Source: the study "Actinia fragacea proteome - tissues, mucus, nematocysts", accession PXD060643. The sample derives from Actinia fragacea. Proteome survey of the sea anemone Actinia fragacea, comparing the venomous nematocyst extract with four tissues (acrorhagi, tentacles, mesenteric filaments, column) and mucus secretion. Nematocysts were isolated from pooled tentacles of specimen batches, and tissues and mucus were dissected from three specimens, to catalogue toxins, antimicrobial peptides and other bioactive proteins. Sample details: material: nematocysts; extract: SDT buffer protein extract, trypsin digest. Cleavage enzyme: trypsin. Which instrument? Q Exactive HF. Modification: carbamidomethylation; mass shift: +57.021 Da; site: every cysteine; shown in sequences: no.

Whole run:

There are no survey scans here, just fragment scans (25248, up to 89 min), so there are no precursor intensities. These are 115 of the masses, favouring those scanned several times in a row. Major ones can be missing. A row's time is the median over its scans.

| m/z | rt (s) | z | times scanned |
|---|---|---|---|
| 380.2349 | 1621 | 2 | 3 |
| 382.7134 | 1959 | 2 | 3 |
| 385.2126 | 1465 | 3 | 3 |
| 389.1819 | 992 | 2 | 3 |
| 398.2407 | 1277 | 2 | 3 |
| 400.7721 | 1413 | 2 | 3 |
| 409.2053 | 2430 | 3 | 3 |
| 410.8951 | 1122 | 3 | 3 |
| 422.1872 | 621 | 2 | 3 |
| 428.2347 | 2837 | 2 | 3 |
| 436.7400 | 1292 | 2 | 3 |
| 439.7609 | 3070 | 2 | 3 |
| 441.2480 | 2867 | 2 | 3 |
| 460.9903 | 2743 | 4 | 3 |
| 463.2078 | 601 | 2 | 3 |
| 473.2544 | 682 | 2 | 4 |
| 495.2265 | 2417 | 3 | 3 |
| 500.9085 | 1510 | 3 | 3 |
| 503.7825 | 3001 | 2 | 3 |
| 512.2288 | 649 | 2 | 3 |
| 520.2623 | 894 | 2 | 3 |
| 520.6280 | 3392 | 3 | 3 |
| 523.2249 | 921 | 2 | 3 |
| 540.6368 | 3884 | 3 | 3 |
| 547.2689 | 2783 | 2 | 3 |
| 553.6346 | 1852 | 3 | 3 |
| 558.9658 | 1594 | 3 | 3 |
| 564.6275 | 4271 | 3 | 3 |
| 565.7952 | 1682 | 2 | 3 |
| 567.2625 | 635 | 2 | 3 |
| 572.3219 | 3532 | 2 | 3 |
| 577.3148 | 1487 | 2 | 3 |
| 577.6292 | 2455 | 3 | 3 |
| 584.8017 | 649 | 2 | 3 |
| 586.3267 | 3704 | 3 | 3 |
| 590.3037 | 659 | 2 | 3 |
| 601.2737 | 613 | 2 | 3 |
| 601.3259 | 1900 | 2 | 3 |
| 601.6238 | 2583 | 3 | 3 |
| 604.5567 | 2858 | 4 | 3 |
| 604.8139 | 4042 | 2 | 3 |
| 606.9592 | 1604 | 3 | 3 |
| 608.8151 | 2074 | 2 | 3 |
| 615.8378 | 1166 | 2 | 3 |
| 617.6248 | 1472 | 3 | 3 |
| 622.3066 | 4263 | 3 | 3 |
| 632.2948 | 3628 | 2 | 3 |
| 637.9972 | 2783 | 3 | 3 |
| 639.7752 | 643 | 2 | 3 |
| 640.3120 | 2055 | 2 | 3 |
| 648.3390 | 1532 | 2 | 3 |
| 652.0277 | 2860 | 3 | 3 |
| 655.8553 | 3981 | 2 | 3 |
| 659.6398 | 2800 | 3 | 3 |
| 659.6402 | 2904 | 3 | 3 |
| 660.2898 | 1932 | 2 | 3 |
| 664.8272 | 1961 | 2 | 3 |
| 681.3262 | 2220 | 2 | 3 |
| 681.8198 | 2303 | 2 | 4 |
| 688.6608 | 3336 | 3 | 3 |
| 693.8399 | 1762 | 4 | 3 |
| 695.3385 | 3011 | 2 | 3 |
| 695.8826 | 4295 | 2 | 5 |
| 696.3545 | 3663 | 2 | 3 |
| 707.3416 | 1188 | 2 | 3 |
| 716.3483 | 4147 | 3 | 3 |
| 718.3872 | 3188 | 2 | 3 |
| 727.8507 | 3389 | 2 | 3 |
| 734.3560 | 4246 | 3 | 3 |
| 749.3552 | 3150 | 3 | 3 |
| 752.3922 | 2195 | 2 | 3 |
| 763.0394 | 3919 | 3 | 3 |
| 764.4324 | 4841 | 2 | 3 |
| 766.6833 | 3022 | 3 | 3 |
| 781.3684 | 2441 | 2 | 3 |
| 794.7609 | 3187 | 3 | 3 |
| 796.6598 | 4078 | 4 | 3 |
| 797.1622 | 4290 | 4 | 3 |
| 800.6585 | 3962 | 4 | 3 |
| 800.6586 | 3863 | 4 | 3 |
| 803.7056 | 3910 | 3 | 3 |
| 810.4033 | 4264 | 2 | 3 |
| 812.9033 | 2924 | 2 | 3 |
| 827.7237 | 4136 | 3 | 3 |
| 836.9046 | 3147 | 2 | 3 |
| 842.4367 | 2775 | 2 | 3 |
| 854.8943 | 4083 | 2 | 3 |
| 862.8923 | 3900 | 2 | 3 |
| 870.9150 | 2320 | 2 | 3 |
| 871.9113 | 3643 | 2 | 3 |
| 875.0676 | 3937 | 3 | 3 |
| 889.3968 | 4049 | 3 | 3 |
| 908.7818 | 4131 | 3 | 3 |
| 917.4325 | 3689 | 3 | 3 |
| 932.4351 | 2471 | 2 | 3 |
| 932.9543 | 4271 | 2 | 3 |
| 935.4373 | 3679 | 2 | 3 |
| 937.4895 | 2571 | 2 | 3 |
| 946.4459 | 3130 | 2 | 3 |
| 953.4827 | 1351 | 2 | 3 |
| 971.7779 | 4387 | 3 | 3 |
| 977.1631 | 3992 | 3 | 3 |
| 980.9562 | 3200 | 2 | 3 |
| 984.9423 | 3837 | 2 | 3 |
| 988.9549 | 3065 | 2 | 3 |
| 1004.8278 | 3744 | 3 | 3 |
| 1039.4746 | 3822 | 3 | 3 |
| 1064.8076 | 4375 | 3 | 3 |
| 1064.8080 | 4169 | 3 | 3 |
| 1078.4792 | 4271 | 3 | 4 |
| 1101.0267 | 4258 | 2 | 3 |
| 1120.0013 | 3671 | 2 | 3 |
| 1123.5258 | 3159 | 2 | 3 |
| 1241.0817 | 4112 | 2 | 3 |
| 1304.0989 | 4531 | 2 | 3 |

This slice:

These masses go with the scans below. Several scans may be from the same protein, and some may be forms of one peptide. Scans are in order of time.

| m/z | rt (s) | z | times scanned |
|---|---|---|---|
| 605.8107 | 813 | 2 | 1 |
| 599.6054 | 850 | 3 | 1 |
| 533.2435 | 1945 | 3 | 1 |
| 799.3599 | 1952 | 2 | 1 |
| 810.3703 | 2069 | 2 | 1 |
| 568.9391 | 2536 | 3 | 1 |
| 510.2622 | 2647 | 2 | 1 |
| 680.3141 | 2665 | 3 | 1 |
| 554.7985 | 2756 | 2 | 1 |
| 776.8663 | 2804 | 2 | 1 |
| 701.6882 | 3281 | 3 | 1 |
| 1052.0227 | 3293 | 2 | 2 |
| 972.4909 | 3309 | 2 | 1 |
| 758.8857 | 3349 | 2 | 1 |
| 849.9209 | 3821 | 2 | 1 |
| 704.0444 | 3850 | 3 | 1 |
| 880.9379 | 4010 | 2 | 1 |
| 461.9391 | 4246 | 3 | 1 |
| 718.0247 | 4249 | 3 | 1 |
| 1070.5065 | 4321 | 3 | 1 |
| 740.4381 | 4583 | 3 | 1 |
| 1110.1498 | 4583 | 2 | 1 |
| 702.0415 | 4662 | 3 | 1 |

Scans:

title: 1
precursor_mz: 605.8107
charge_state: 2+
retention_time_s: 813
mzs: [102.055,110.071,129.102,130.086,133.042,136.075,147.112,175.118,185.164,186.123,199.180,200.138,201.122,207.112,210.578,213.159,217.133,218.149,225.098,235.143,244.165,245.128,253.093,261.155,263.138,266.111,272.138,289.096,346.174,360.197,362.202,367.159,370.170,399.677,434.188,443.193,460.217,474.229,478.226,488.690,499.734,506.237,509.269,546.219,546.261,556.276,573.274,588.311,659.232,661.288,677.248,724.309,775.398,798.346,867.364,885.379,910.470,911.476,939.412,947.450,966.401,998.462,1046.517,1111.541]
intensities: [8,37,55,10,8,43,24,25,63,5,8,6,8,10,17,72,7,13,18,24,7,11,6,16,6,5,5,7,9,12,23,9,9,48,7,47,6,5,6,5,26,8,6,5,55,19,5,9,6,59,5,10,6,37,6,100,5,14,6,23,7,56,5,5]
Ions assigned:
- y1 +R, 175.118
- y3 +QG, 360.197
- y5 +GE, 546.261
- y6 +D, 661.288
- y7 +H, 798.346
- y7 2+, 399.677
- y8 +S, 885.379
- y8 2+, 443.193
- y9 +I, 998.462
- y9 2+, 499.734
- y10 +L, 1111.541
- y10 2+, 556.276
- b2 +VL, 213.159
- y8-H2O, 867.364
- y8-H2O 2+, 434.188
- a2, 185.164
- IS internal, 201.122
- SH internal, 225.098
- HD internal, 253.093
- imm(E), 102.055
- imm(H), 110.071
Rank 1: VLISHDGEQGR (almost certain, 99%)
Protein: Uncharacterized protein LOC116290008 (LOC116290008, A0A6P8H8T6, Actinia tenebrosa)

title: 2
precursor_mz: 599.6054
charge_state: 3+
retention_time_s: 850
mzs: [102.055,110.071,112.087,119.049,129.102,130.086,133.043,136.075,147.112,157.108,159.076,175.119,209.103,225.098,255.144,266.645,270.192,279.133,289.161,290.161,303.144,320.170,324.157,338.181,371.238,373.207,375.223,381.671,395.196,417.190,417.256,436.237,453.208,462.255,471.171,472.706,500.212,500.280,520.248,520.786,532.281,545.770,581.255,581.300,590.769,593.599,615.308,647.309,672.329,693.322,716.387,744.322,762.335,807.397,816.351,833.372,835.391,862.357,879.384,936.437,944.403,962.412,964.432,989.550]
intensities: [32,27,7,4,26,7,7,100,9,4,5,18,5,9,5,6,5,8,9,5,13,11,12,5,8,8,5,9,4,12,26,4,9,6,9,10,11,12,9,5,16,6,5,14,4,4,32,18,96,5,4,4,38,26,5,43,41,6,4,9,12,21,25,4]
Ions assigned:
- y1 +R, 175.119
- y2 +N, 289.161
- y3 +K, 417.256
- y4 +D, 532.281
- y4 2+, 266.645
- y5 +D, 647.309
- y5 2+, 324.157
- y6 +D, 762.335
- y6 2+, 381.671
- y7 +A, 833.372
- y7 2+, 417.190
- y8 +E, 962.412
- b2 +RI, 270.192
- b3 +T, 371.238
- b4 +E, 500.280
- b5 +D, 615.308
- b6 +G, 672.329
- b7 +Y, 835.391
- b8 +E, 964.432
- y1-H2O, 157.108
- y6-H2O, 744.322
- y7-NH3, 816.351
- y8-H2O, 944.403
- y8-H2O 2+, 472.706
- a7, 807.397
- a8, 936.437
- prec-H2O 3+, 593.599
- imm(E), 102.055
- imm(R-NH3), 112.087
- imm(Y), 136.075
Rank 1: RITEDGYEADDDKNR (almost certain, 99%)
Protein: Uncharacterized protein LOC116290008 (LOC116290008, A0A6P8H8T6, Actinia tenebrosa)

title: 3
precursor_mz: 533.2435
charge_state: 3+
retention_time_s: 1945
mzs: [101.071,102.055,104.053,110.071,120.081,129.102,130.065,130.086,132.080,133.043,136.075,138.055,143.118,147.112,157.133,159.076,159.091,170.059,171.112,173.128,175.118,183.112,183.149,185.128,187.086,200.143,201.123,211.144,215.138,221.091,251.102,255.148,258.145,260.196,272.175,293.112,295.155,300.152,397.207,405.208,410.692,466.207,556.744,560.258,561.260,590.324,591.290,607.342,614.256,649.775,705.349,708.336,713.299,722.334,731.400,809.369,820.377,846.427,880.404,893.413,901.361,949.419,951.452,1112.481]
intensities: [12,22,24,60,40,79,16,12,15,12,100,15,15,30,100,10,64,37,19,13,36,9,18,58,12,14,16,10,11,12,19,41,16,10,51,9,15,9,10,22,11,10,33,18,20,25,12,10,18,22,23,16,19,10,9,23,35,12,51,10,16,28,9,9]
Ions assigned:
- y1 +R, 175.118
- y3 +TE, 405.208
- y5 +GK, 590.324
- y6 +D, 705.349
- y7 +D, 820.377
- y7 2+, 410.692
- y8 +E, 949.419
- y9 +Y, 1112.481
- y9 2+, 556.744
- y10 2+ +D, 614.256
- y11 2+ +A, 649.775
- y8-H2O 2+, 466.207
- a2, 272.175
- LAD internal, 300.152
- imm(E), 102.055
- imm(Y), 136.075
- imm(W), 159.091
Rank 1: WLADYEDDGKTER (almost certain, 99%)
Protein: Uncharacterized protein LOC116290008 (LOC116290008, A0A6P8H8T6, Actinia tenebrosa)

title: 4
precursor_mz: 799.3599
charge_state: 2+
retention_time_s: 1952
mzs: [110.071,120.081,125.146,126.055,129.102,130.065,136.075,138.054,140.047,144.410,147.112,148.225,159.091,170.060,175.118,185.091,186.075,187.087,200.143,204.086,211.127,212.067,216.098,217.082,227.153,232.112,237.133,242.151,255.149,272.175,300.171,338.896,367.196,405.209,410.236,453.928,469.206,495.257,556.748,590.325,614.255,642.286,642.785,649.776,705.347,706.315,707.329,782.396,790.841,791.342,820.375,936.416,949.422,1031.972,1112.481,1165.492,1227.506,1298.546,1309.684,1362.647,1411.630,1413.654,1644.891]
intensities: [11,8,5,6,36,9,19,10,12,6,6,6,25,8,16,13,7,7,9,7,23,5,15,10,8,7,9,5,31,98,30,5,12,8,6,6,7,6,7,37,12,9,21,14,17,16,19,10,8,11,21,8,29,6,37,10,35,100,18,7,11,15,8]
Same neutral mass as scan 3, at another charge and at about the same time. Shared peaks include scan 3's y5, y6, y7, y8, y9, y9 2+, y10 2+ and y11 2+.
Ions assigned:
- y1 +R, 175.118
- y3 +TE, 405.209
- y5 +GK, 590.325
- y6 +D, 705.347
- y7 +D, 820.375
- y8 +E, 949.422
- y9 +Y, 1112.481
- y9 2+, 556.748
- y10 +D, 1227.506
- y10 2+, 614.255
- y11 +A, 1298.546
- y11 2+, 649.776
- y12 +L, 1411.630
- y12 2+, 706.315
- b2 +WL, 300.171
- a2, 272.175
- prec-NH3 2+, 790.841
- imm(Y), 136.075
- imm(W), 159.091
- prec-NH3 2+ isotope, 791.342
Rank 1: WLADYEDDGKTER (almost certain, 99%)
Protein: Uncharacterized protein LOC116290008 (LOC116290008, A0A6P8H8T6, Actinia tenebrosa)

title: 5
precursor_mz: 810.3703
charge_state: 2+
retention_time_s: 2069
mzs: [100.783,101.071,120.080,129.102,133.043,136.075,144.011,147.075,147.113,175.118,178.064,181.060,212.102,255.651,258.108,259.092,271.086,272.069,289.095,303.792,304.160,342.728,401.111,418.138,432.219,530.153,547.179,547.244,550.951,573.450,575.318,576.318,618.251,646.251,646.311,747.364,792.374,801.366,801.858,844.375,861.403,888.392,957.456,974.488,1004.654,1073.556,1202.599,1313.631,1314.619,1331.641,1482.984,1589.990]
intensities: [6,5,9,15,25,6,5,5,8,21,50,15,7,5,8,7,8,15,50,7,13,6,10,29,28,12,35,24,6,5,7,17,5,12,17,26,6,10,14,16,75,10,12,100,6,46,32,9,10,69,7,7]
Ions assigned:
- y1 +R, 175.118
- y2 +E, 304.160
- y3 +Q, 432.219
- y4 +D, 547.244
- y5 +V, 646.311
- y6 +T, 747.364
- y7 +N, 861.403
- y8 +L, 974.488
- y9 +V, 1073.556
- y10 +E, 1202.599
- y11 +E, 1331.641
- b2 +CQ, 289.095
- b3 +E, 418.138
- b4 +E, 547.179
- b5 +V, 646.251
- y7-NH3, 844.375
- y8-NH3, 957.456
- y11-H2O, 1313.631
- y11-NH3, 1314.619
- b2-H2O, 271.086
- b2-NH3, 272.069
- b3-NH3, 401.111
- b4-NH3, 530.153
- a1, 133.043
- a5, 618.251
- prec-H2O 2+, 801.366
- prec-NH3 2+, 801.858
- QE internal, 258.108
- EE internal, 259.092
- imm(Q), 101.071
Rank 1: CQEEVLNTVDQER (almost certain, 99%)
Protein: a variant or close relative of D-glutamate cyclase, mitochondrial-like (LOC116306892, A0A6P8J4G5, Actinia tenebrosa)

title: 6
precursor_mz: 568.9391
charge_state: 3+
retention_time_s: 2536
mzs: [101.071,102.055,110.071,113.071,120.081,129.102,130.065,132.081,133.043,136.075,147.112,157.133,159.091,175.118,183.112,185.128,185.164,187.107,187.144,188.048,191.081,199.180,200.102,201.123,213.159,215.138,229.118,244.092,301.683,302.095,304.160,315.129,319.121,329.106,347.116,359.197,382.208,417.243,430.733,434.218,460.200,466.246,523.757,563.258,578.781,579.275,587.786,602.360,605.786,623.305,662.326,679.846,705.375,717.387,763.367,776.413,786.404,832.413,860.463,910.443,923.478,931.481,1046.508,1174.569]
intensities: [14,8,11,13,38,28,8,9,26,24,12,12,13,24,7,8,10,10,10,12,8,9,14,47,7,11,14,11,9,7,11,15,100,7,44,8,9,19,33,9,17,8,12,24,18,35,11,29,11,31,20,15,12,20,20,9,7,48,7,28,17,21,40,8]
Ions assigned:
- y1 +R, 175.118
- y2 +E, 304.160
- y3 +I, 417.243
- y5 +GK, 602.360
- y5 2+, 301.683
- y6 +D, 717.387
- y6 2+, 359.197
- y7 +D, 832.413
- y8 +V, 931.481
- y8 2+, 466.246
- y9 +D, 1046.508
- y9 2+, 523.757
- y10 +Q, 1174.569
- y10 2+, 587.786
- y11 2+ +A, 623.305
- y12 2+ +L, 679.846
- b2 +CW, 347.116
- b3 +L, 460.200
- y10-H2O 2+, 578.781
- y10-NH3 2+, 579.275
- b2-H2O, 329.106
- a1, 133.043
- a2, 319.121
- prec-NH3 3+, 563.258
- LA-CO internal, 157.133
- LA internal, 185.128
- AQ internal, 200.102
- QD internal, 244.092
- AQD internal, 315.129
- imm(Q), 101.071
- imm(E), 102.055
- imm(W), 159.091
Rank 1: CWLAQDVDDGKIER (almost certain, 99%)
Protein: Uncharacterized protein LOC116290008 (LOC116290008, A0A6P8H8T6, Actinia tenebrosa)

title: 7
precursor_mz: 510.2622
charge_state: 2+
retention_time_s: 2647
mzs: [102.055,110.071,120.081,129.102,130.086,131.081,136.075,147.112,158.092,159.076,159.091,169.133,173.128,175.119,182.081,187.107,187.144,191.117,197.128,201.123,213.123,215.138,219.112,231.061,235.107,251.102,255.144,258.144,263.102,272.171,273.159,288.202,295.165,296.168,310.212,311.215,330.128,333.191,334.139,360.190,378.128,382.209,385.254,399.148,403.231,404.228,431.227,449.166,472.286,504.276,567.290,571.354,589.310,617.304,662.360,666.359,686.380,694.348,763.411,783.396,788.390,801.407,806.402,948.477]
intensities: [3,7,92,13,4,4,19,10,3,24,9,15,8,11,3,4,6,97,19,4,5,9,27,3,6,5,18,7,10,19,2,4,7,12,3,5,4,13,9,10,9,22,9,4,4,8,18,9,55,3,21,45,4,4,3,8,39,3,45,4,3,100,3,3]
Ions assigned:
- y1 +R, 175.119
- y2 +P, 272.171
- y3 +L, 385.254
- y4 +S, 472.286
- y5 +V, 571.354
- y6 +D, 686.380
- y7 +D, 801.407
- y8 +F, 948.477
- b2 +AF, 219.112
- b3 +D, 334.139
- b4 +D, 449.166
- y1-NH3, 158.092
- y2-NH3, 255.144
- y7-H2O, 783.396
- a2, 191.117
- SL-CO internal, 173.128
- VS internal, 187.107
- SL internal, 201.123
- DD internal, 231.061
- FD-CO internal, 235.107
- FD internal, 263.102
- DDV internal, 330.128
- FDD internal, 378.128
- imm(F), 120.081
Rank 1: AFDDVSLPR (almost certain, 99%)
Protein: Uncharacterized protein LOC116290008 (LOC116290008, A0A6P8H8T6, Actinia tenebrosa)
Another precursor seems to contribute: TGVPVYAWK, 2+, precursor 510.78. Ions: y1 147.112, b2 159.076, b3 258.144, y2 333.191, y3 404.228, y4 567.290, y5 666.359, y6 763.411

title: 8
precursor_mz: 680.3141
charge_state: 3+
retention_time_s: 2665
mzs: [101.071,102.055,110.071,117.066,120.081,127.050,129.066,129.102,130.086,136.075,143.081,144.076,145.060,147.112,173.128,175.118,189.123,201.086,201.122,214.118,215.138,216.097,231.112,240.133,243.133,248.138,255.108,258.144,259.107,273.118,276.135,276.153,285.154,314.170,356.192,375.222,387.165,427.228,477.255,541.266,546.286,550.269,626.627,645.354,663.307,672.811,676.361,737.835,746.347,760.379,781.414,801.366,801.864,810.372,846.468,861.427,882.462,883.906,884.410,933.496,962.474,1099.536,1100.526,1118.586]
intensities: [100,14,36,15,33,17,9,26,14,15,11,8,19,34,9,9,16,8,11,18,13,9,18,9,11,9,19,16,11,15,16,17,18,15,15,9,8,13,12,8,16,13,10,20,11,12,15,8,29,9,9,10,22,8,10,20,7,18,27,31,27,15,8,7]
Ions assigned:
- y1 +K, 147.112
- y2 +E, 276.153
- y3 +V, 375.222
- y5 +GN, 546.286
- y6 +V, 645.354
- y7 +D, 760.379
- y8 +T, 861.427
- y9 +T, 962.474
- y10 +H, 1099.536
- y10 2+, 550.269
- y12 2+ +NM, 672.811
- y13 2+ +F, 746.347
- y14 2+ +Q, 810.372
- y15 2+ +F, 883.906
- b2 +GS, 145.060
- b3 +Q, 273.118
- y1-H2O, 129.102
- y1-NH3, 130.086
- y2-H2O, 258.144
- y10-H2O 2+, 541.266
- y13-NH3 2+, 737.835
- y14-H2O 2+, 801.366
- y14-NH3 2+, 801.864
- b2-H2O, 127.050
- b3-H2O, 255.108
- a2, 117.066
- NV internal, 214.118
- SQ internal, 216.097
- QF-CO internal, 248.138
- QF internal, 276.135
- imm(Q), 101.071
- imm(E), 102.055
- imm(H), 110.071
- imm(F), 120.081
- y15 2+ isotope, 884.410
Rank 1: GSQFQFNMHTTDVGNVEK (almost certain, 99%)
Protein: Uncharacterized protein LOC116290008 (LOC116290008, A0A6P8H8T6, Actinia tenebrosa)

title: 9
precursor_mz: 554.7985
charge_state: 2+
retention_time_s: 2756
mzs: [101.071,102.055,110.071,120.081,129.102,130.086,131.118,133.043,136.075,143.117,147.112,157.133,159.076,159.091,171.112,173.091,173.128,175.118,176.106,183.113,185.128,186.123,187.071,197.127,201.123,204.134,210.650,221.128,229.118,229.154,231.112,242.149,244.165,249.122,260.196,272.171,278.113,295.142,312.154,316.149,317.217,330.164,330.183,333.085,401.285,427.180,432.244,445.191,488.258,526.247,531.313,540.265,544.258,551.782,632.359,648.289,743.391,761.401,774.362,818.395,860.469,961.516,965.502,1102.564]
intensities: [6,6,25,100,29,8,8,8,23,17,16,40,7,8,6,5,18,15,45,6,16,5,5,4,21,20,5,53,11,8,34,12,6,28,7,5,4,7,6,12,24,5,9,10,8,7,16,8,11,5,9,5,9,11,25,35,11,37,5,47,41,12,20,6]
Ions assigned:
- y1 +K, 147.112
- y2 +G, 204.134
- y3 +I, 317.217
- y4 +D, 432.244
- y5 +V, 531.313
- y6 +T, 632.359
- y7 +E, 761.401
- y8 +V, 860.469
- y9 +T, 961.516
- b2 +FT, 249.122
- y1-H2O, 129.102
- y1-NH3, 130.086
- y2-H2O, 186.123
- y7-H2O, 743.391
- b2-H2O, 231.112
- b3-H2O, 330.183
- b7-H2O, 774.362
- a2, 221.128
- IG-CO internal, 143.117
- IG internal, 171.112
- TV-CO internal, 173.128
- TV-H2O internal, 183.113
- TV internal, 201.123
- VE internal, 229.118
- TVE-H2O internal, 312.154
- TVD internal, 316.149
- TVE internal, 330.164
- ETVD internal, 445.191
- imm(E), 102.055
- imm(F), 120.081
Rank 1: FTVETVDIGK (almost certain, 99%)
Protein: Uncharacterized protein LOC116290008 (LOC116290008, A0A6P8H8T6, Actinia tenebrosa)

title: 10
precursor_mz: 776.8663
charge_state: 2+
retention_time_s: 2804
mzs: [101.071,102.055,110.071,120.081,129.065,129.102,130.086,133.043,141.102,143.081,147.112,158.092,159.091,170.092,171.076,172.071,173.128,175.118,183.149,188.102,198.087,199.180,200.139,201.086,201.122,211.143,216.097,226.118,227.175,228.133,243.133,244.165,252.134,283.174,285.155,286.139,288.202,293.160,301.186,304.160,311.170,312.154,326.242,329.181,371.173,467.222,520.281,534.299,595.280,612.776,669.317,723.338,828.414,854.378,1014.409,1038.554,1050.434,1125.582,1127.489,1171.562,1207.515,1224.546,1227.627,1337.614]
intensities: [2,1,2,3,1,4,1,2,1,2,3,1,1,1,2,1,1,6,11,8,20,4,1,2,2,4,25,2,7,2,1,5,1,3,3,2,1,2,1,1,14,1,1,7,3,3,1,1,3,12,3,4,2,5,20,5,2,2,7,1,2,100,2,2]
Ions assigned:
- y1 +R, 175.118
- y2 +E, 304.160
- y3 +Y, 467.222
- y4 +Q, 595.280
- y5 +Q, 723.338
- y6 +M, 854.378
- y7 +C, 1014.409
- y8 +I, 1127.489
- y9 +P, 1224.546
- y9 2+, 612.776
- y10 2+ +I, 669.317
- b2 +NT, 216.097
- b3 +I, 329.181
- y1-NH3, 158.092
- y9-NH3, 1207.515
- b2-H2O, 198.087
- b3-H2O, 311.170
- b3-NH3, 312.154
- a2, 188.102
- a3, 301.186
- IP-CO internal, 183.149
- IP internal, 211.143
- PIC internal, 371.173
- imm(Q), 101.071
- imm(E), 102.055
- imm(C(cam)), 133.043
Rank 1: NTIPICMQQYER (almost certain, 99%)
Protein: Carnitine O-palmitoyltransferase 1, liver isoform-like (LOC116293430, A0A6P8HLT8, Actinia tenebrosa)

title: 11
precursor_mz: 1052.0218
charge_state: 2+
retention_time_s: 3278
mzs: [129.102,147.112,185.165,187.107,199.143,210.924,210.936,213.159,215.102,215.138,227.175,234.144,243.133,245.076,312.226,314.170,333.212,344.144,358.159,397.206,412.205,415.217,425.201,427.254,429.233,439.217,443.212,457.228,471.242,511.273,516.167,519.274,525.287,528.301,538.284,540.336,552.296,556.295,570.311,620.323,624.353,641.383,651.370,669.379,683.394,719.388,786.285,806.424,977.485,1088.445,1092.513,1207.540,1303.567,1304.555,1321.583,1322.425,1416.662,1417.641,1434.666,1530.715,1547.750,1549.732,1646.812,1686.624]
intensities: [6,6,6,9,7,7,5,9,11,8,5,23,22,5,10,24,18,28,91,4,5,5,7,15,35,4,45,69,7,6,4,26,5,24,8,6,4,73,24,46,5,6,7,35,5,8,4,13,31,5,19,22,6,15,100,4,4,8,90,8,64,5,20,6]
Ions assigned:
- y1 +K, 147.112
- y2 +S, 234.144
- y3 +V, 333.212
- y5 +GE, 519.274
- y6 +T, 620.323
- y7 +V, 719.388
- y8 +S, 806.424
- y10 +GN, 977.485
- y11 +D, 1092.513
- y12 +D, 1207.540
- y13 +N, 1321.583
- y14 +I, 1434.666
- y15 +I, 1547.750
- y16 +V, 1646.812
- b2 +IE, 243.133
- b3 +D, 358.159
- b4 +V, 457.228
- b5 +V, 556.295
- b6 +I, 669.379
- y1-H2O, 129.102
- y13-H2O, 1303.567
- y13-NH3, 1304.555
- y14-H2O, 1416.662
- y14-NH3, 1417.641
- y15-NH3, 1530.715
- b4-H2O, 439.217
- b5-H2O, 538.284
- b6-H2O, 651.370
- a2, 215.138
- a4, 429.233
- a5, 528.301
- a6, 641.383
- VI-CO internal, 185.165
- SV internal, 187.107
- VV internal, 199.143
- VI internal, 213.159
- DV internal, 215.102
- II internal, 227.175
- ED internal, 245.076
- VVI internal, 312.226
- DVV internal, 314.170
- EDV internal, 344.144
- DVVI internal, 427.254
- EDVV internal, 443.212
Rank 1: IEDVVIINDDGNSVTGEVSK (almost certain, 99%)
Protein: Flotillin-2a-like (LOC116288931, A0A6P8H8U5, Actinia tenebrosa)

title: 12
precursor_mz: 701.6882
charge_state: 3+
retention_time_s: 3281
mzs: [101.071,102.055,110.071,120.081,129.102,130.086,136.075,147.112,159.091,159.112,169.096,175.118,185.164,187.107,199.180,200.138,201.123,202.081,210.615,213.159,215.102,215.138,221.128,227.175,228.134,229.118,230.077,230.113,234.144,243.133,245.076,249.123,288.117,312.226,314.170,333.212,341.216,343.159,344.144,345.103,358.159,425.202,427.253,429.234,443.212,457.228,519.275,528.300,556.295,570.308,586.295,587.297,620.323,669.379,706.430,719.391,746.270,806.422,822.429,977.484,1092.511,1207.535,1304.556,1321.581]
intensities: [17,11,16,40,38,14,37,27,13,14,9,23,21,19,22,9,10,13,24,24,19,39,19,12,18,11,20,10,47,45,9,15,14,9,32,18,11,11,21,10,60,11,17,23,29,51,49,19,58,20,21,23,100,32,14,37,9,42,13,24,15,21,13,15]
The same neutral mass as scan 11, at another charge and at about the same time. Shared peaks include that scan's y5, y6, y7, y8, y10, y11, y12 and y13.
Ions assigned:
- y1 +K, 147.112
- y2 +S, 234.144
- y3 +V, 333.212
- y5 +GE, 519.275
- y6 +T, 620.323
- y7 +V, 719.391
- y8 +S, 806.422
- y10 +GN, 977.484
- y11 +D, 1092.511
- y12 +D, 1207.535
- y13 +N, 1321.581
- b2 +IE, 243.133
- b3 +D, 358.159
- b4 +V, 457.228
- b5 +V, 556.295
- b6 +I, 669.379
- y1-H2O, 129.102
- y1-NH3, 130.086
- y13-NH3, 1304.556
- a2, 215.138
- a4, 429.234
- a5, 528.300
- SV-CO internal, 159.112
- SV-H2O internal, 169.096
- VI-CO internal, 185.164
- SV internal, 187.107
- II-CO internal, 199.180
- IN-CO internal, 200.138
- VT internal, 201.123
- NS internal, 202.081
- VI internal, 213.159
- DV internal, 215.102
- II internal, 227.175
- IN internal, 228.134
- EV internal, 229.118
- ND internal, 230.077
- ED internal, 245.076
- TGE internal, 288.117
- VVI internal, 312.226
- DVV internal, 314.170
- IIN internal, 341.216
- IND internal, 343.159
- EDV internal, 344.144
- NDD internal, 345.103
- DVVI internal, 427.253
- EDVV internal, 443.212
- imm(E), 102.055
Rank 1: IEDVVIINDDGNSVTGEVSK (almost certain, 99%)
Protein: Flotillin-2a-like (LOC116288931, A0A6P8H8U5, Actinia tenebrosa)

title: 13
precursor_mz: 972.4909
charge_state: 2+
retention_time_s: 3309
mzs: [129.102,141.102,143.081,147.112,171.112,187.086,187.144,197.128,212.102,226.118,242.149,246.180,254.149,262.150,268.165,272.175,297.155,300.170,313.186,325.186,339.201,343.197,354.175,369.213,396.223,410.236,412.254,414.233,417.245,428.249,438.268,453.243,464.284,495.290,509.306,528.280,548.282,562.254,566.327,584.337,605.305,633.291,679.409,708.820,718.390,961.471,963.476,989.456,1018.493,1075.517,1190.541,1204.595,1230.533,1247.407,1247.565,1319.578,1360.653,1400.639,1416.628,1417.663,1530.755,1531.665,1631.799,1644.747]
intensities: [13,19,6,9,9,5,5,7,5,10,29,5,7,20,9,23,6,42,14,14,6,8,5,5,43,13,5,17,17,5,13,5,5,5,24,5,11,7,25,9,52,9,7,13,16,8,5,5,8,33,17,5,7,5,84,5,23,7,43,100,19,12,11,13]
Ions assigned:
- y1 +K, 147.112
- y2 +V, 246.180
- y4 +GN, 417.245
- y5 +M, 548.282
- y6 +G, 605.305
- y7 +I, 718.390
- y9 +NE, 961.471
- y10 +G, 1018.493
- y11 +G, 1075.517
- y12 +D, 1190.541
- y13 +G, 1247.565
- y14 +I, 1360.653
- y15 +G, 1417.663
- y16 +I, 1530.755
- y17 +T, 1631.799
- b2 +AA, 143.081
- b3 +V, 242.149
- b4 +A, 313.186
- b5 +T, 414.233
- b7 +IG, 584.337
- y1-H2O, 129.102
- y3-NH3, 343.197
- y13-NH3, 1230.533
- y15-NH3, 1400.639
- b5-H2O, 396.223
- b6-H2O, 509.306
- b7-H2O, 566.327
- b8-H2O, 679.409
- AV internal, 171.112
Rank 1: AAVATIGIGDGGNEIGMGNVK (highly likely, 90%)
Protein: D-glutamate cyclase, mitochondrial-like (LOC116306892, A0A6P8J4G5, Actinia tenebrosa)

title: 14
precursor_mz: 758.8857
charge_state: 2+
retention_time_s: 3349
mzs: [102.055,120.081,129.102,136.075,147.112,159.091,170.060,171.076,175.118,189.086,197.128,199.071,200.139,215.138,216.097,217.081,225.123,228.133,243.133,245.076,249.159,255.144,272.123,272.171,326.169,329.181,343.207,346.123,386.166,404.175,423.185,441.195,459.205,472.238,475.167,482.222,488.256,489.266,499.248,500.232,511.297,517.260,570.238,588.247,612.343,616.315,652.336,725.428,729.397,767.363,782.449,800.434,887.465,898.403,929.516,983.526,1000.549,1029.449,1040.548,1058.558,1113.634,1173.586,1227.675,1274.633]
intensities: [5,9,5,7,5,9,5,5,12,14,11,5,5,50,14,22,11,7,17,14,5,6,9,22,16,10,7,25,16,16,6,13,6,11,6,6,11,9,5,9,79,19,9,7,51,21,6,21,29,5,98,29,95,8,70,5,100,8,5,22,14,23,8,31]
Ions assigned:
- y1 +R, 175.118
- y2 +P, 272.171
- y3 +A, 343.207
- y5 +PA, 511.297
- y6 +T, 612.343
- y7 +L, 725.428
- y8 +G, 782.449
- y9 +F, 929.516
- y10 +E, 1058.558
- y11 +D, 1173.586
- y12 +T, 1274.633
- b2 +EI, 243.133
- b4 +TD, 459.205
- b5 +E, 588.247
- y2-NH3, 255.144
- y10-H2O, 1040.548
- b2-H2O, 225.123
- b3-H2O, 326.169
- b4-H2O, 441.195
- b5-H2O, 570.238
- a1, 102.055
- a2, 215.138
- TD-CO internal, 189.086
- TD-H2O internal, 199.071
- TD internal, 217.081
- DE internal, 245.076
- TDE internal, 346.123
- imm(F), 120.081
Rank 1: EITDEFGLTPAAPR (almost certain, 99%)
Protein: Uncharacterized protein LOC116290008 (LOC116290008, A0A6P8H8T6, Actinia tenebrosa)

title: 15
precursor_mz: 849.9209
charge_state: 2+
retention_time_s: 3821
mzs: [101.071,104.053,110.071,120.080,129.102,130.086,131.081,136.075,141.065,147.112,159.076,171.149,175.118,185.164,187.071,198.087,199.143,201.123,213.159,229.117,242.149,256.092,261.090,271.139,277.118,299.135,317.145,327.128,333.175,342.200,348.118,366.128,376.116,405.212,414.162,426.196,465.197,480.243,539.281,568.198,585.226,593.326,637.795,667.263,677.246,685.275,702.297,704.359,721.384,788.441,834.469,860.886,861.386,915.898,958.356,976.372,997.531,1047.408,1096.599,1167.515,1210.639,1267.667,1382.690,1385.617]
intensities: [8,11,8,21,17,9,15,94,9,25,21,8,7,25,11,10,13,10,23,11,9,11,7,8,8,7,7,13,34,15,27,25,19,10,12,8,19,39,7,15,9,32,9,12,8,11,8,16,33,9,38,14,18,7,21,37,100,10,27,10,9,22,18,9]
Ions assigned:
- y1 +K, 147.112
- y3 +GE, 333.175
- y4 +F, 480.243
- y5 +L, 593.326
- y6 +Q, 721.384
- y7 +I, 834.469
- y8 +Y, 997.531
- y9 +V, 1096.599
- y10 +N, 1210.639
- y11 +G, 1267.667
- y12 +D, 1382.690
- b2 +GT, 159.076
- b4 +GT, 317.145
- b8, 702.297
- y1-H2O, 129.102
- y1-NH3, 130.086
- y6-NH3, 704.359
- b2-H2O, 141.065
- b3-H2O, 198.087
- b4-H2O, 299.135
- b5-H2O, 414.162
- b7-H2O, 585.226
- b8-NH3, 685.275
- a2, 131.081
- GE internal, 187.071
- IQ internal, 242.149
- GNV internal, 271.139
- YIQ internal, 405.212
- imm(Q), 101.071
- imm(F), 120.080
- imm(Y), 136.075
Rank 1: GTGTDGNVYIQLFGEK (almost certain, 99%)
Protein: Uncharacterized protein LOC116290008 (LOC116290008, A0A6P8H8T6, Actinia tenebrosa)

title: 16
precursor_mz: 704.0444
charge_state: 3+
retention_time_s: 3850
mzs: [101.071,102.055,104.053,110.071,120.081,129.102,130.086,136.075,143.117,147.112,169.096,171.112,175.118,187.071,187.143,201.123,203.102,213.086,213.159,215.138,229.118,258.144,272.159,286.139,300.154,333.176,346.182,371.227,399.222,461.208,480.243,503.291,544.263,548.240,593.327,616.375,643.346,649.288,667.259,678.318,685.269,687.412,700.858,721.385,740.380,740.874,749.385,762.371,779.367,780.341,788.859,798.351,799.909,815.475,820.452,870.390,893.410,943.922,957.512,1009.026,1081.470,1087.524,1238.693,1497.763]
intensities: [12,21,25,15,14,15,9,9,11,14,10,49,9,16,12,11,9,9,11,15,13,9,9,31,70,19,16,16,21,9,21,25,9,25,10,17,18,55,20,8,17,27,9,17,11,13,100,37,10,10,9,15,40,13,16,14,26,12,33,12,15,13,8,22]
Ions assigned:
- y1 +K, 147.112
- y3 +GE, 333.176
- y4 +F, 480.243
- y5 +I, 593.327
- y6 +Q, 721.385
- y7 +V, 820.452
- y8 +H, 957.512
- y11 2+ +TNL, 643.346
- y12 2+ +D, 700.858
- y13 +P, 1497.763
- y13 2+, 749.385
- y14 2+ +T, 799.909
- b2 +LG, 171.112
- b3 +E, 300.154
- b4 +V, 399.222
- y1-H2O, 129.102
- y1-NH3, 130.086
- y2-H2O, 258.144
- y13-H2O 2+, 740.380
- y13-NH3 2+, 740.874
- a2, 143.117
- a3, 272.159
- a4, 371.227
- GE internal, 187.071
- LT-CO internal, 187.143
- EV-CO internal, 201.123
- PD internal, 213.086
- VL internal, 213.159
- LT internal, 215.138
- EV internal, 229.118
- GEV internal, 286.139
- PDTNLH internal, 678.318
- imm(Q), 101.071
- imm(E), 102.055
- imm(H), 110.071
- imm(F), 120.081
Rank 1: LGEVLTPDTNLHVQIFGEK (almost certain, 99%)
Protein: Uncharacterized protein LOC116290008 (LOC116290008, A0A6P8H8T6, Actinia tenebrosa)

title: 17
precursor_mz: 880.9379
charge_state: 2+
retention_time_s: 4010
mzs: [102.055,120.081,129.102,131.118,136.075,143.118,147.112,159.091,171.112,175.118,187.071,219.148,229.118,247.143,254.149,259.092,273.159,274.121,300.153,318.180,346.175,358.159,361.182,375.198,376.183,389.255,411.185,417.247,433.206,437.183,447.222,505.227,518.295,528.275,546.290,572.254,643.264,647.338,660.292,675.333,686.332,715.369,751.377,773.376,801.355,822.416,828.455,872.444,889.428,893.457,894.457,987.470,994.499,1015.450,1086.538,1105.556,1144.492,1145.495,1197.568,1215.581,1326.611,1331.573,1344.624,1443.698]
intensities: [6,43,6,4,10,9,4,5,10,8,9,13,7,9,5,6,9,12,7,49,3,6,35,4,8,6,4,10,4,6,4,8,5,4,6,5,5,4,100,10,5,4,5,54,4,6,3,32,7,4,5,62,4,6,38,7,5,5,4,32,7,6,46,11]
Ions assigned:
- y1 +R, 175.118
- y3 +GE, 361.182
- y6 +PSD, 660.292
- y7 +L, 773.376
- y8 +V, 872.444
- y9 +D, 987.470
- y10 +V, 1086.538
- y11 +E, 1215.581
- y12 +E, 1344.624
- y13 +V, 1443.698
- b2 +GI, 171.112
- b3 +F, 318.180
- b4 +V, 417.247
- b5 +E, 546.290
- b6 +E, 675.333
- b8 +VD, 889.428
- y6-NH3, 643.264
- y11-H2O, 1197.568
- y12-H2O, 1326.611
- b5-H2O, 528.275
- a2, 143.118
- a4, 389.255
- a5, 518.295
- a6, 647.338
- GE internal, 187.071
- FV-CO internal, 219.148
- VE internal, 229.118
- FV internal, 247.143
- EE internal, 259.092
- VEE internal, 358.159
- FVE internal, 376.183
- FVEE internal, 505.227
- imm(E), 102.055
- imm(F), 120.081
Rank 1: GIFVEEVDVLPSDGER (almost certain, 99%)
Protein: Uncharacterized protein LOC116290008 (LOC116290008, A0A6P8H8T6, Actinia tenebrosa)

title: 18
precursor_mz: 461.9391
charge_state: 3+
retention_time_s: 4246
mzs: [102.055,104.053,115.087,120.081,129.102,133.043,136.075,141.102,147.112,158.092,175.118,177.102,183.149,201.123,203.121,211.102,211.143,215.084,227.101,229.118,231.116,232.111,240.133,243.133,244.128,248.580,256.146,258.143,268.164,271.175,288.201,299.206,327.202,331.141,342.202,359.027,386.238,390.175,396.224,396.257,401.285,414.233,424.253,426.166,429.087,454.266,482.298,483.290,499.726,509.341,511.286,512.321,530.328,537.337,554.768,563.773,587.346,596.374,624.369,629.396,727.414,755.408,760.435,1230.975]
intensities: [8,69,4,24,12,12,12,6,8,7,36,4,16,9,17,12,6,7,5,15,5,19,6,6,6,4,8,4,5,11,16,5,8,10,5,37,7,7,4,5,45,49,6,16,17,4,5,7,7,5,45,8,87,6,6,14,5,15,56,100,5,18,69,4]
Ions assigned:
- y1 +R, 175.118
- y2 +L, 288.201
- y3 +L, 401.285
- y4 +E, 530.328
- y5 +V, 629.396
- y6 +M, 760.435
- b2 +DK, 244.128
- b4 +GL, 414.233
- b5 +P, 511.286
- b5 2+, 256.146
- b6 +I, 624.369
- b7 +M, 755.408
- y1-NH3, 158.092
- y2-NH3, 271.175
- y4-H2O, 512.321
- b2-NH3, 227.101
- b4-H2O, 396.224
- a4, 386.238
- a5, 483.290
- a6, 596.374
- a7, 727.414
- LP-CO internal, 183.149
- VE-CO internal, 201.123
- MV-CO internal, 203.121
- LP internal, 211.143
- VE internal, 229.118
- MV internal, 231.116
- EL internal, 243.133
- GLP internal, 268.164
- KGL internal, 299.206
- VEL internal, 342.202
- KGLP internal, 396.257
- imm(E), 102.055
- imm(M), 104.053
Rank 1: DKGLPIMVELLR (almost certain, 99%)
Protein: Uncharacterized protein LOC116290008 (LOC116290008, A0A6P8H8T6, Actinia tenebrosa)

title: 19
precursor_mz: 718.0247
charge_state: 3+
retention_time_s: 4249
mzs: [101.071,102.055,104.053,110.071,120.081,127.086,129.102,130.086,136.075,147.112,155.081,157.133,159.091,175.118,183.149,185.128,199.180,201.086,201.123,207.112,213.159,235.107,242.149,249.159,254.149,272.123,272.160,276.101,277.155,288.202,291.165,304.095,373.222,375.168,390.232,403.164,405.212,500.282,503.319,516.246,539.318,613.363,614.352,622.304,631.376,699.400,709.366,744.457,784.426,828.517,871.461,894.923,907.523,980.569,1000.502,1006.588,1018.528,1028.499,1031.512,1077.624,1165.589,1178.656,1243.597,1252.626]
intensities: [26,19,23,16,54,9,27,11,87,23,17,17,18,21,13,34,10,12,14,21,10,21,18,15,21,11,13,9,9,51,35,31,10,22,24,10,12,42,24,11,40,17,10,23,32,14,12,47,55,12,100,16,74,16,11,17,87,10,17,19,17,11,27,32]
Ions assigned:
- y1 +K, 147.112
- y3 +GS, 291.165
- y4 +V, 390.232
- y5 +L, 503.319
- y6 +Q, 631.376
- y7 +I, 744.457
- y8 +Y, 907.523
- y9 +V, 1006.588
- b3 +MGD, 304.095
- b4 +V, 403.164
- b5 +L, 516.246
- y1-H2O, 129.102
- y1-NH3, 130.086
- y6-H2O, 613.363
- y6-NH3, 614.352
- a3, 276.101
- a4, 375.168
- GDV internal, 272.123
- YIQ internal, 405.212
- imm(Q), 101.071
- imm(E), 102.055
- imm(M), 104.053
- imm(Y), 136.075
Rank 1: MGDVLGDGTEGNVYIQLVGSK (almost certain, 99%)
Protein: Uncharacterized protein LOC116290008 (LOC116290008, A0A6P8H8T6, Actinia tenebrosa)

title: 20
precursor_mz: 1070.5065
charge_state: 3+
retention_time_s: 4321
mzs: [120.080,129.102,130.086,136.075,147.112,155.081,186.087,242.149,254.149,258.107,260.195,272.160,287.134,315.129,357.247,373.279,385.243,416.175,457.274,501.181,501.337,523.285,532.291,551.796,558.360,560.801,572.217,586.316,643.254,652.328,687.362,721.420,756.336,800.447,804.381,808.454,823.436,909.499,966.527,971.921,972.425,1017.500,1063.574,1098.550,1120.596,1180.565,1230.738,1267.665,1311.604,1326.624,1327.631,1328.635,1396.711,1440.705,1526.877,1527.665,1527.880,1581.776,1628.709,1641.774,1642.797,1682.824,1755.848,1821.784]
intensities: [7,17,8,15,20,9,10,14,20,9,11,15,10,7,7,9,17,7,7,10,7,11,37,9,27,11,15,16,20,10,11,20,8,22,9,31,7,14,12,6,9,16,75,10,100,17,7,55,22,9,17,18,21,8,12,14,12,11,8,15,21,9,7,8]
Ions assigned:
- y1 +K, 147.112
- y2 +I, 260.195
- y3 +L, 373.279
- y5 +GA, 501.337
- y6 +G, 558.360
- y7 +Y, 721.420
- y8 +S, 808.454
- y9 +T, 909.499
- y10 +G, 966.527
- y11 +P, 1063.574
- y11 2+, 532.291
- y12 +G, 1120.596
- y12 2+, 560.801
- y13 +F, 1267.665
- y14 +E, 1396.711
- y16 +GQ, 1581.776
- y17 +T, 1682.824
- b4, 457.274
- b5 +E, 586.316
- b6 +T, 687.362
- b7 +L, 800.447
- b9 +GC, 1017.500
- b10 +Y, 1180.565
- b11 +M, 1311.604
- b13 +SE, 1527.665
- b14 +T, 1628.709
- b17 2+ +GQE, 971.921
- y1-H2O, 129.102
- y1-NH3, 130.086
- y11-H2O 2+, 523.285
- y12-H2O 2+, 551.796
- GP internal, 155.081
- GQ internal, 186.087
- GAL internal, 242.149
- TLG-H2O internal, 254.149
- QE internal, 258.107
- TLG internal, 272.160
- TGQ internal, 287.134
- GQE internal, 315.129
- ETGQ internal, 416.175
- imm(F), 120.080
- imm(Y), 136.075
- b17 2+ isotope, 972.425
Rank 1: KTNLETLGCYMSETGQEFGPGTSYGGALIK (almost certain, 99%)
Protein: Endophilin-B1-like isoform X2 (LOC116304926, A0A6P8IXB0, Actinia tenebrosa)

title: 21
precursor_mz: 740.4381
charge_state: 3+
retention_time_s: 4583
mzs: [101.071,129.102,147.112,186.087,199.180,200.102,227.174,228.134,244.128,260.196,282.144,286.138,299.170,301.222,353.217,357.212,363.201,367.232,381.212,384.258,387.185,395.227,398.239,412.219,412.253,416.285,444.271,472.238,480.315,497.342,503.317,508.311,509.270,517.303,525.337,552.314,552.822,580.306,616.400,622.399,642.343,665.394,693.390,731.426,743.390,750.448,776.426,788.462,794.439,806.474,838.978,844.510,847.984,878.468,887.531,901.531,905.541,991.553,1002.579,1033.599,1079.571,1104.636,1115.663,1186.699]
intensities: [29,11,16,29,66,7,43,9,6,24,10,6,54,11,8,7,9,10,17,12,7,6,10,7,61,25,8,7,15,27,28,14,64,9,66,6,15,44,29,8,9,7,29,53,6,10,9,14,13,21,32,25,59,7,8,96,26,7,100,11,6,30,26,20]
Ions assigned:
- y1 +K, 147.112
- y2 +L, 260.196
- y4 +GV, 416.285
- y5 +S, 503.317
- y6 +L, 616.400
- y7 +D, 731.426
- y8 +I, 844.510
- y9 +G, 901.531
- y10 +T, 1002.579
- y11 +L, 1115.663
- y12 +A, 1186.699
- y17 2+, 847.984
- b2 +LI, 227.174
- b4 +GQ, 412.253
- b5 +L, 525.337
- b8 +PPS, 806.474
- b9 +V, 905.541
- b10 +Q, 1033.599
- b11 +A, 1104.636
- y1-H2O, 129.102
- y7-H2O 2+, 357.212
- y17-H2O 2+, 838.978
- b4-NH3, 395.227
- b5-NH3, 508.311
- b8-H2O, 788.462
- b9-H2O, 887.531
- a2, 199.180
- a4, 384.258
- a5, 497.342
- GQ internal, 186.087
- QA internal, 200.102
- VQ internal, 228.134
- SGV internal, 244.128
- PPS internal, 282.144
- GID internal, 286.138
- IGQ internal, 299.170
- PPSV internal, 381.212
- TGID internal, 387.185
- PSVQ internal, 412.219
- PPSVQ internal, 509.270
- PPSVQA internal, 580.306
- imm(Q), 101.071
Rank 1: LIGQLPPSVQALTGIDLSGVLK (almost certain, 99%)
Protein: Flotillin-2a-like (LOC116288931, A0A6P8H8U5, Actinia tenebrosa)

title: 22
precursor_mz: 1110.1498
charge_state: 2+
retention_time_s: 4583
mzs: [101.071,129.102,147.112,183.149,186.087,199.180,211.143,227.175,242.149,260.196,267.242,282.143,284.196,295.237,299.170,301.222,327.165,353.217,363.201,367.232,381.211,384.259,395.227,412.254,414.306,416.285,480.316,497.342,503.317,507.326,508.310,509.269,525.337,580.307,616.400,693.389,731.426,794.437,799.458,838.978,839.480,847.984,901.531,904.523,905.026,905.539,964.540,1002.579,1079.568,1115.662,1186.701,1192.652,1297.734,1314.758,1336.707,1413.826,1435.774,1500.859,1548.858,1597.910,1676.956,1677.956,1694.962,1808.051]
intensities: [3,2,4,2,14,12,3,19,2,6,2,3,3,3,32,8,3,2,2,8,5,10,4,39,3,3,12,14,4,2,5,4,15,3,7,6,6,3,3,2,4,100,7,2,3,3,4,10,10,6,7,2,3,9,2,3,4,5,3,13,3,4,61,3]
The same neutral mass as scan 21, in a different charge state and at about the same time. Recurring here: scan 21's y5, y6, y7, y9, y10, y11, y12 and y17 2+.
Ions assigned:
- y1 +K, 147.112
- y2 +L, 260.196
- y4 +GV, 416.285
- y5 +S, 503.317
- y6 +L, 616.400
- y7 +D, 731.426
- y9 +GI, 901.531
- y10 +T, 1002.579
- y11 +L, 1115.662
- y12 +A, 1186.701
- y13 +Q, 1314.758
- y14 +V, 1413.826
- y15 +S, 1500.859
- y16 +P, 1597.910
- y16 2+, 799.458
- y17 +P, 1694.962
- y17 2+, 847.984
- y18 +L, 1808.051
- y18 2+, 904.523
- b2 +LI, 227.175
- b3 +G, 284.196
- b4 +Q, 412.254
- b5 +L, 525.337
- b9, 905.539
- y1-H2O, 129.102
- y13-NH3, 1297.734
- y17-H2O, 1676.956
- y17-H2O 2+, 838.978
- b4-NH3, 395.227
- b5-H2O, 507.326
- b5-NH3, 508.310
- a2, 199.180
- a4, 384.259
- a5, 497.342
- LP-CO internal, 183.149
- GQ internal, 186.087
- LP internal, 211.143
- QL internal, 242.149
- PPS internal, 282.143
- IGQ internal, 299.170
- PPSV internal, 381.211
- PPSVQ internal, 509.269
- PPSVQA internal, 580.307
- imm(Q), 101.071
- y17-H2O 2+ isotope, 839.480
- y18 2+ isotope, 905.026
- y17-H2O isotope, 1677.956
Rank 1: LIGQLPPSVQALTGIDLSGVLK (almost certain, 99%)
Protein: Flotillin-2a-like (LOC116288931, A0A6P8H8U5, Actinia tenebrosa)

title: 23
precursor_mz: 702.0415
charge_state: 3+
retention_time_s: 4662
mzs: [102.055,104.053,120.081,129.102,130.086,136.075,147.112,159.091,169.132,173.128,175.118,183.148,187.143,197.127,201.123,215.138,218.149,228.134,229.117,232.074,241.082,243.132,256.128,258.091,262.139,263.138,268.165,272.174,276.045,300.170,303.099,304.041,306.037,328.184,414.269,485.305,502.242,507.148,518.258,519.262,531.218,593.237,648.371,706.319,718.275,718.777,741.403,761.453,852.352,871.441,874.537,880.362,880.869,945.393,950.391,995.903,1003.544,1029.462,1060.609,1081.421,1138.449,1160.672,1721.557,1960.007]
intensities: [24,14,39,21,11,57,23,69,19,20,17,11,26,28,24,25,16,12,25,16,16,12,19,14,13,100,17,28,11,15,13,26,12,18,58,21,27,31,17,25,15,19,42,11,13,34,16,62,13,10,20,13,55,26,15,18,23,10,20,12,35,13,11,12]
Ions assigned:
- y1 +K, 147.112
- y2 +A, 218.149
- y4 +PV, 414.269
- y5 +A, 485.305
- y6 +Y, 648.371
- y7 +I, 761.453
- y8 +I, 874.537
- y9 +W, 1060.609
- b2 +AC, 232.074
- b5 +EGL, 531.218
- y1-H2O, 129.102
- y1-NH3, 130.086
- y2-NH3, 201.123
- APV internal, 268.165
- LVD internal, 328.184
- imm(E), 102.055
- imm(Y), 136.075
- imm(W), 159.091
Rank 1: ACEGLVDSLVWIIYAPVAK (almost certain, 99%)
Protein: Uncharacterized protein LOC116290008 (LOC116290008, A0A6P8H8T6, Actinia tenebrosa)

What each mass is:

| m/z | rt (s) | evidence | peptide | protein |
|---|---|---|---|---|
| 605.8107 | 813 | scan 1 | VLISHDGEQGR | Uncharacterized protein LOC116290008 (A0A6P8H8T6) |
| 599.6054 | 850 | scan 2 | RITEDGYEADDDKNR | Uncharacterized protein LOC116290008 (A0A6P8H8T6) |
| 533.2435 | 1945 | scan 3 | WLADYEDDGKTER | Uncharacterized protein LOC116290008 (A0A6P8H8T6) |
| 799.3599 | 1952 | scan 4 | WLADYEDDGKTER | Uncharacterized protein LOC116290008 (A0A6P8H8T6) |
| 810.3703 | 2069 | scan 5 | CQEEVLNTVDQER | a variant or close relative of D-glutamate cyclase, mitochondrial-like (A0A6P8J4G5) |
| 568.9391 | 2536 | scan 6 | CWLAQDVDDGKIER | Uncharacterized protein LOC116290008 (A0A6P8H8T6) |
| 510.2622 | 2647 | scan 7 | AFDDVSLPR | Uncharacterized protein LOC116290008 (A0A6P8H8T6) |
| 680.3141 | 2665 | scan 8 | GSQFQFNMHTTDVGNVEK | Uncharacterized protein LOC116290008 (A0A6P8H8T6) |
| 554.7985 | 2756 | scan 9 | FTVETVDIGK | Uncharacterized protein LOC116290008 (A0A6P8H8T6) |
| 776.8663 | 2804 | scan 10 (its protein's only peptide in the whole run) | NTIPICMQQYER | Carnitine O-palmitoyltransferase 1, liver isoform-like (A0A6P8HLT8) (rests on one peptide) |
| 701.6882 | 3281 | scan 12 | IEDVVIINDDGNSVTGEVSK | Flotillin-2a-like (A0A6P8H8U5) |
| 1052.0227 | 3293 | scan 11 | IEDVVIINDDGNSVTGEVSK | Flotillin-2a-like (A0A6P8H8U5) |
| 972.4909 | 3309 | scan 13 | AAVATIGIGDGGNEIGMGNVK | D-glutamate cyclase, mitochondrial-like (A0A6P8J4G5) |
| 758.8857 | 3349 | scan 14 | EITDEFGLTPAAPR | Uncharacterized protein LOC116290008 (A0A6P8H8T6) |
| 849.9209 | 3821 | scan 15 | GTGTDGNVYIQLFGEK | Uncharacterized protein LOC116290008 (A0A6P8H8T6) |
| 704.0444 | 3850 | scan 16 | LGEVLTPDTNLHVQIFGEK | Uncharacterized protein LOC116290008 (A0A6P8H8T6) |
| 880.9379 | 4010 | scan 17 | GIFVEEVDVLPSDGER | Uncharacterized protein LOC116290008 (A0A6P8H8T6) |
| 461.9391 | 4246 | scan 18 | DKGLPIMVELLR | Uncharacterized protein LOC116290008 (A0A6P8H8T6) |
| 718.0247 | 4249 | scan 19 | MGDVLGDGTEGNVYIQLVGSK | Uncharacterized protein LOC116290008 (A0A6P8H8T6) |
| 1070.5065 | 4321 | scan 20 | KTNLETLGCYMSETGQEFGPGTSYGGALIK | Endophilin-B1-like isoform X2 (A0A6P8IXB0) |
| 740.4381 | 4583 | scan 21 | LIGQLPPSVQALTGIDLSGVLK | Flotillin-2a-like (A0A6P8H8U5) |
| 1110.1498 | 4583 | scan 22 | LIGQLPPSVQALTGIDLSGVLK | Flotillin-2a-like (A0A6P8H8U5) |
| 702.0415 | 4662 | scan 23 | ACEGLVDSLVWIIYAPVAK | Uncharacterized protein LOC116290008 (A0A6P8H8T6) |

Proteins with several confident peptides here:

- Scans 1, 2, 3, 4, 6, 7, 8, 9, 14, 15, 16, 17, 18, 19 and 23: 14 peptides of Uncharacterized protein LOC116290008 (LOC116290008, A0A6P8H8T6, Actinia tenebrosa). These scans cover residues 210-225, 299-312, 331-349, 375-384, 400-415, 789-809, 848-858, 1076-1093, 1128-1140, 1339-1357, 1486-1497, 1627-1649 and 1681-1695 of its 1753 residues.
- Scans 5 and 13: 2 peptides of D-glutamate cyclase, mitochondrial-like (LOC116306892, A0A6P8J4G5, Actinia tenebrosa) or of its close relatives.
- Scans 11, 12, 21 and 22: 2 peptides of Flotillin-2a-like (LOC116288931, A0A6P8H8U5, Actinia tenebrosa). These scans cover residues 378-419 of its 427 residues.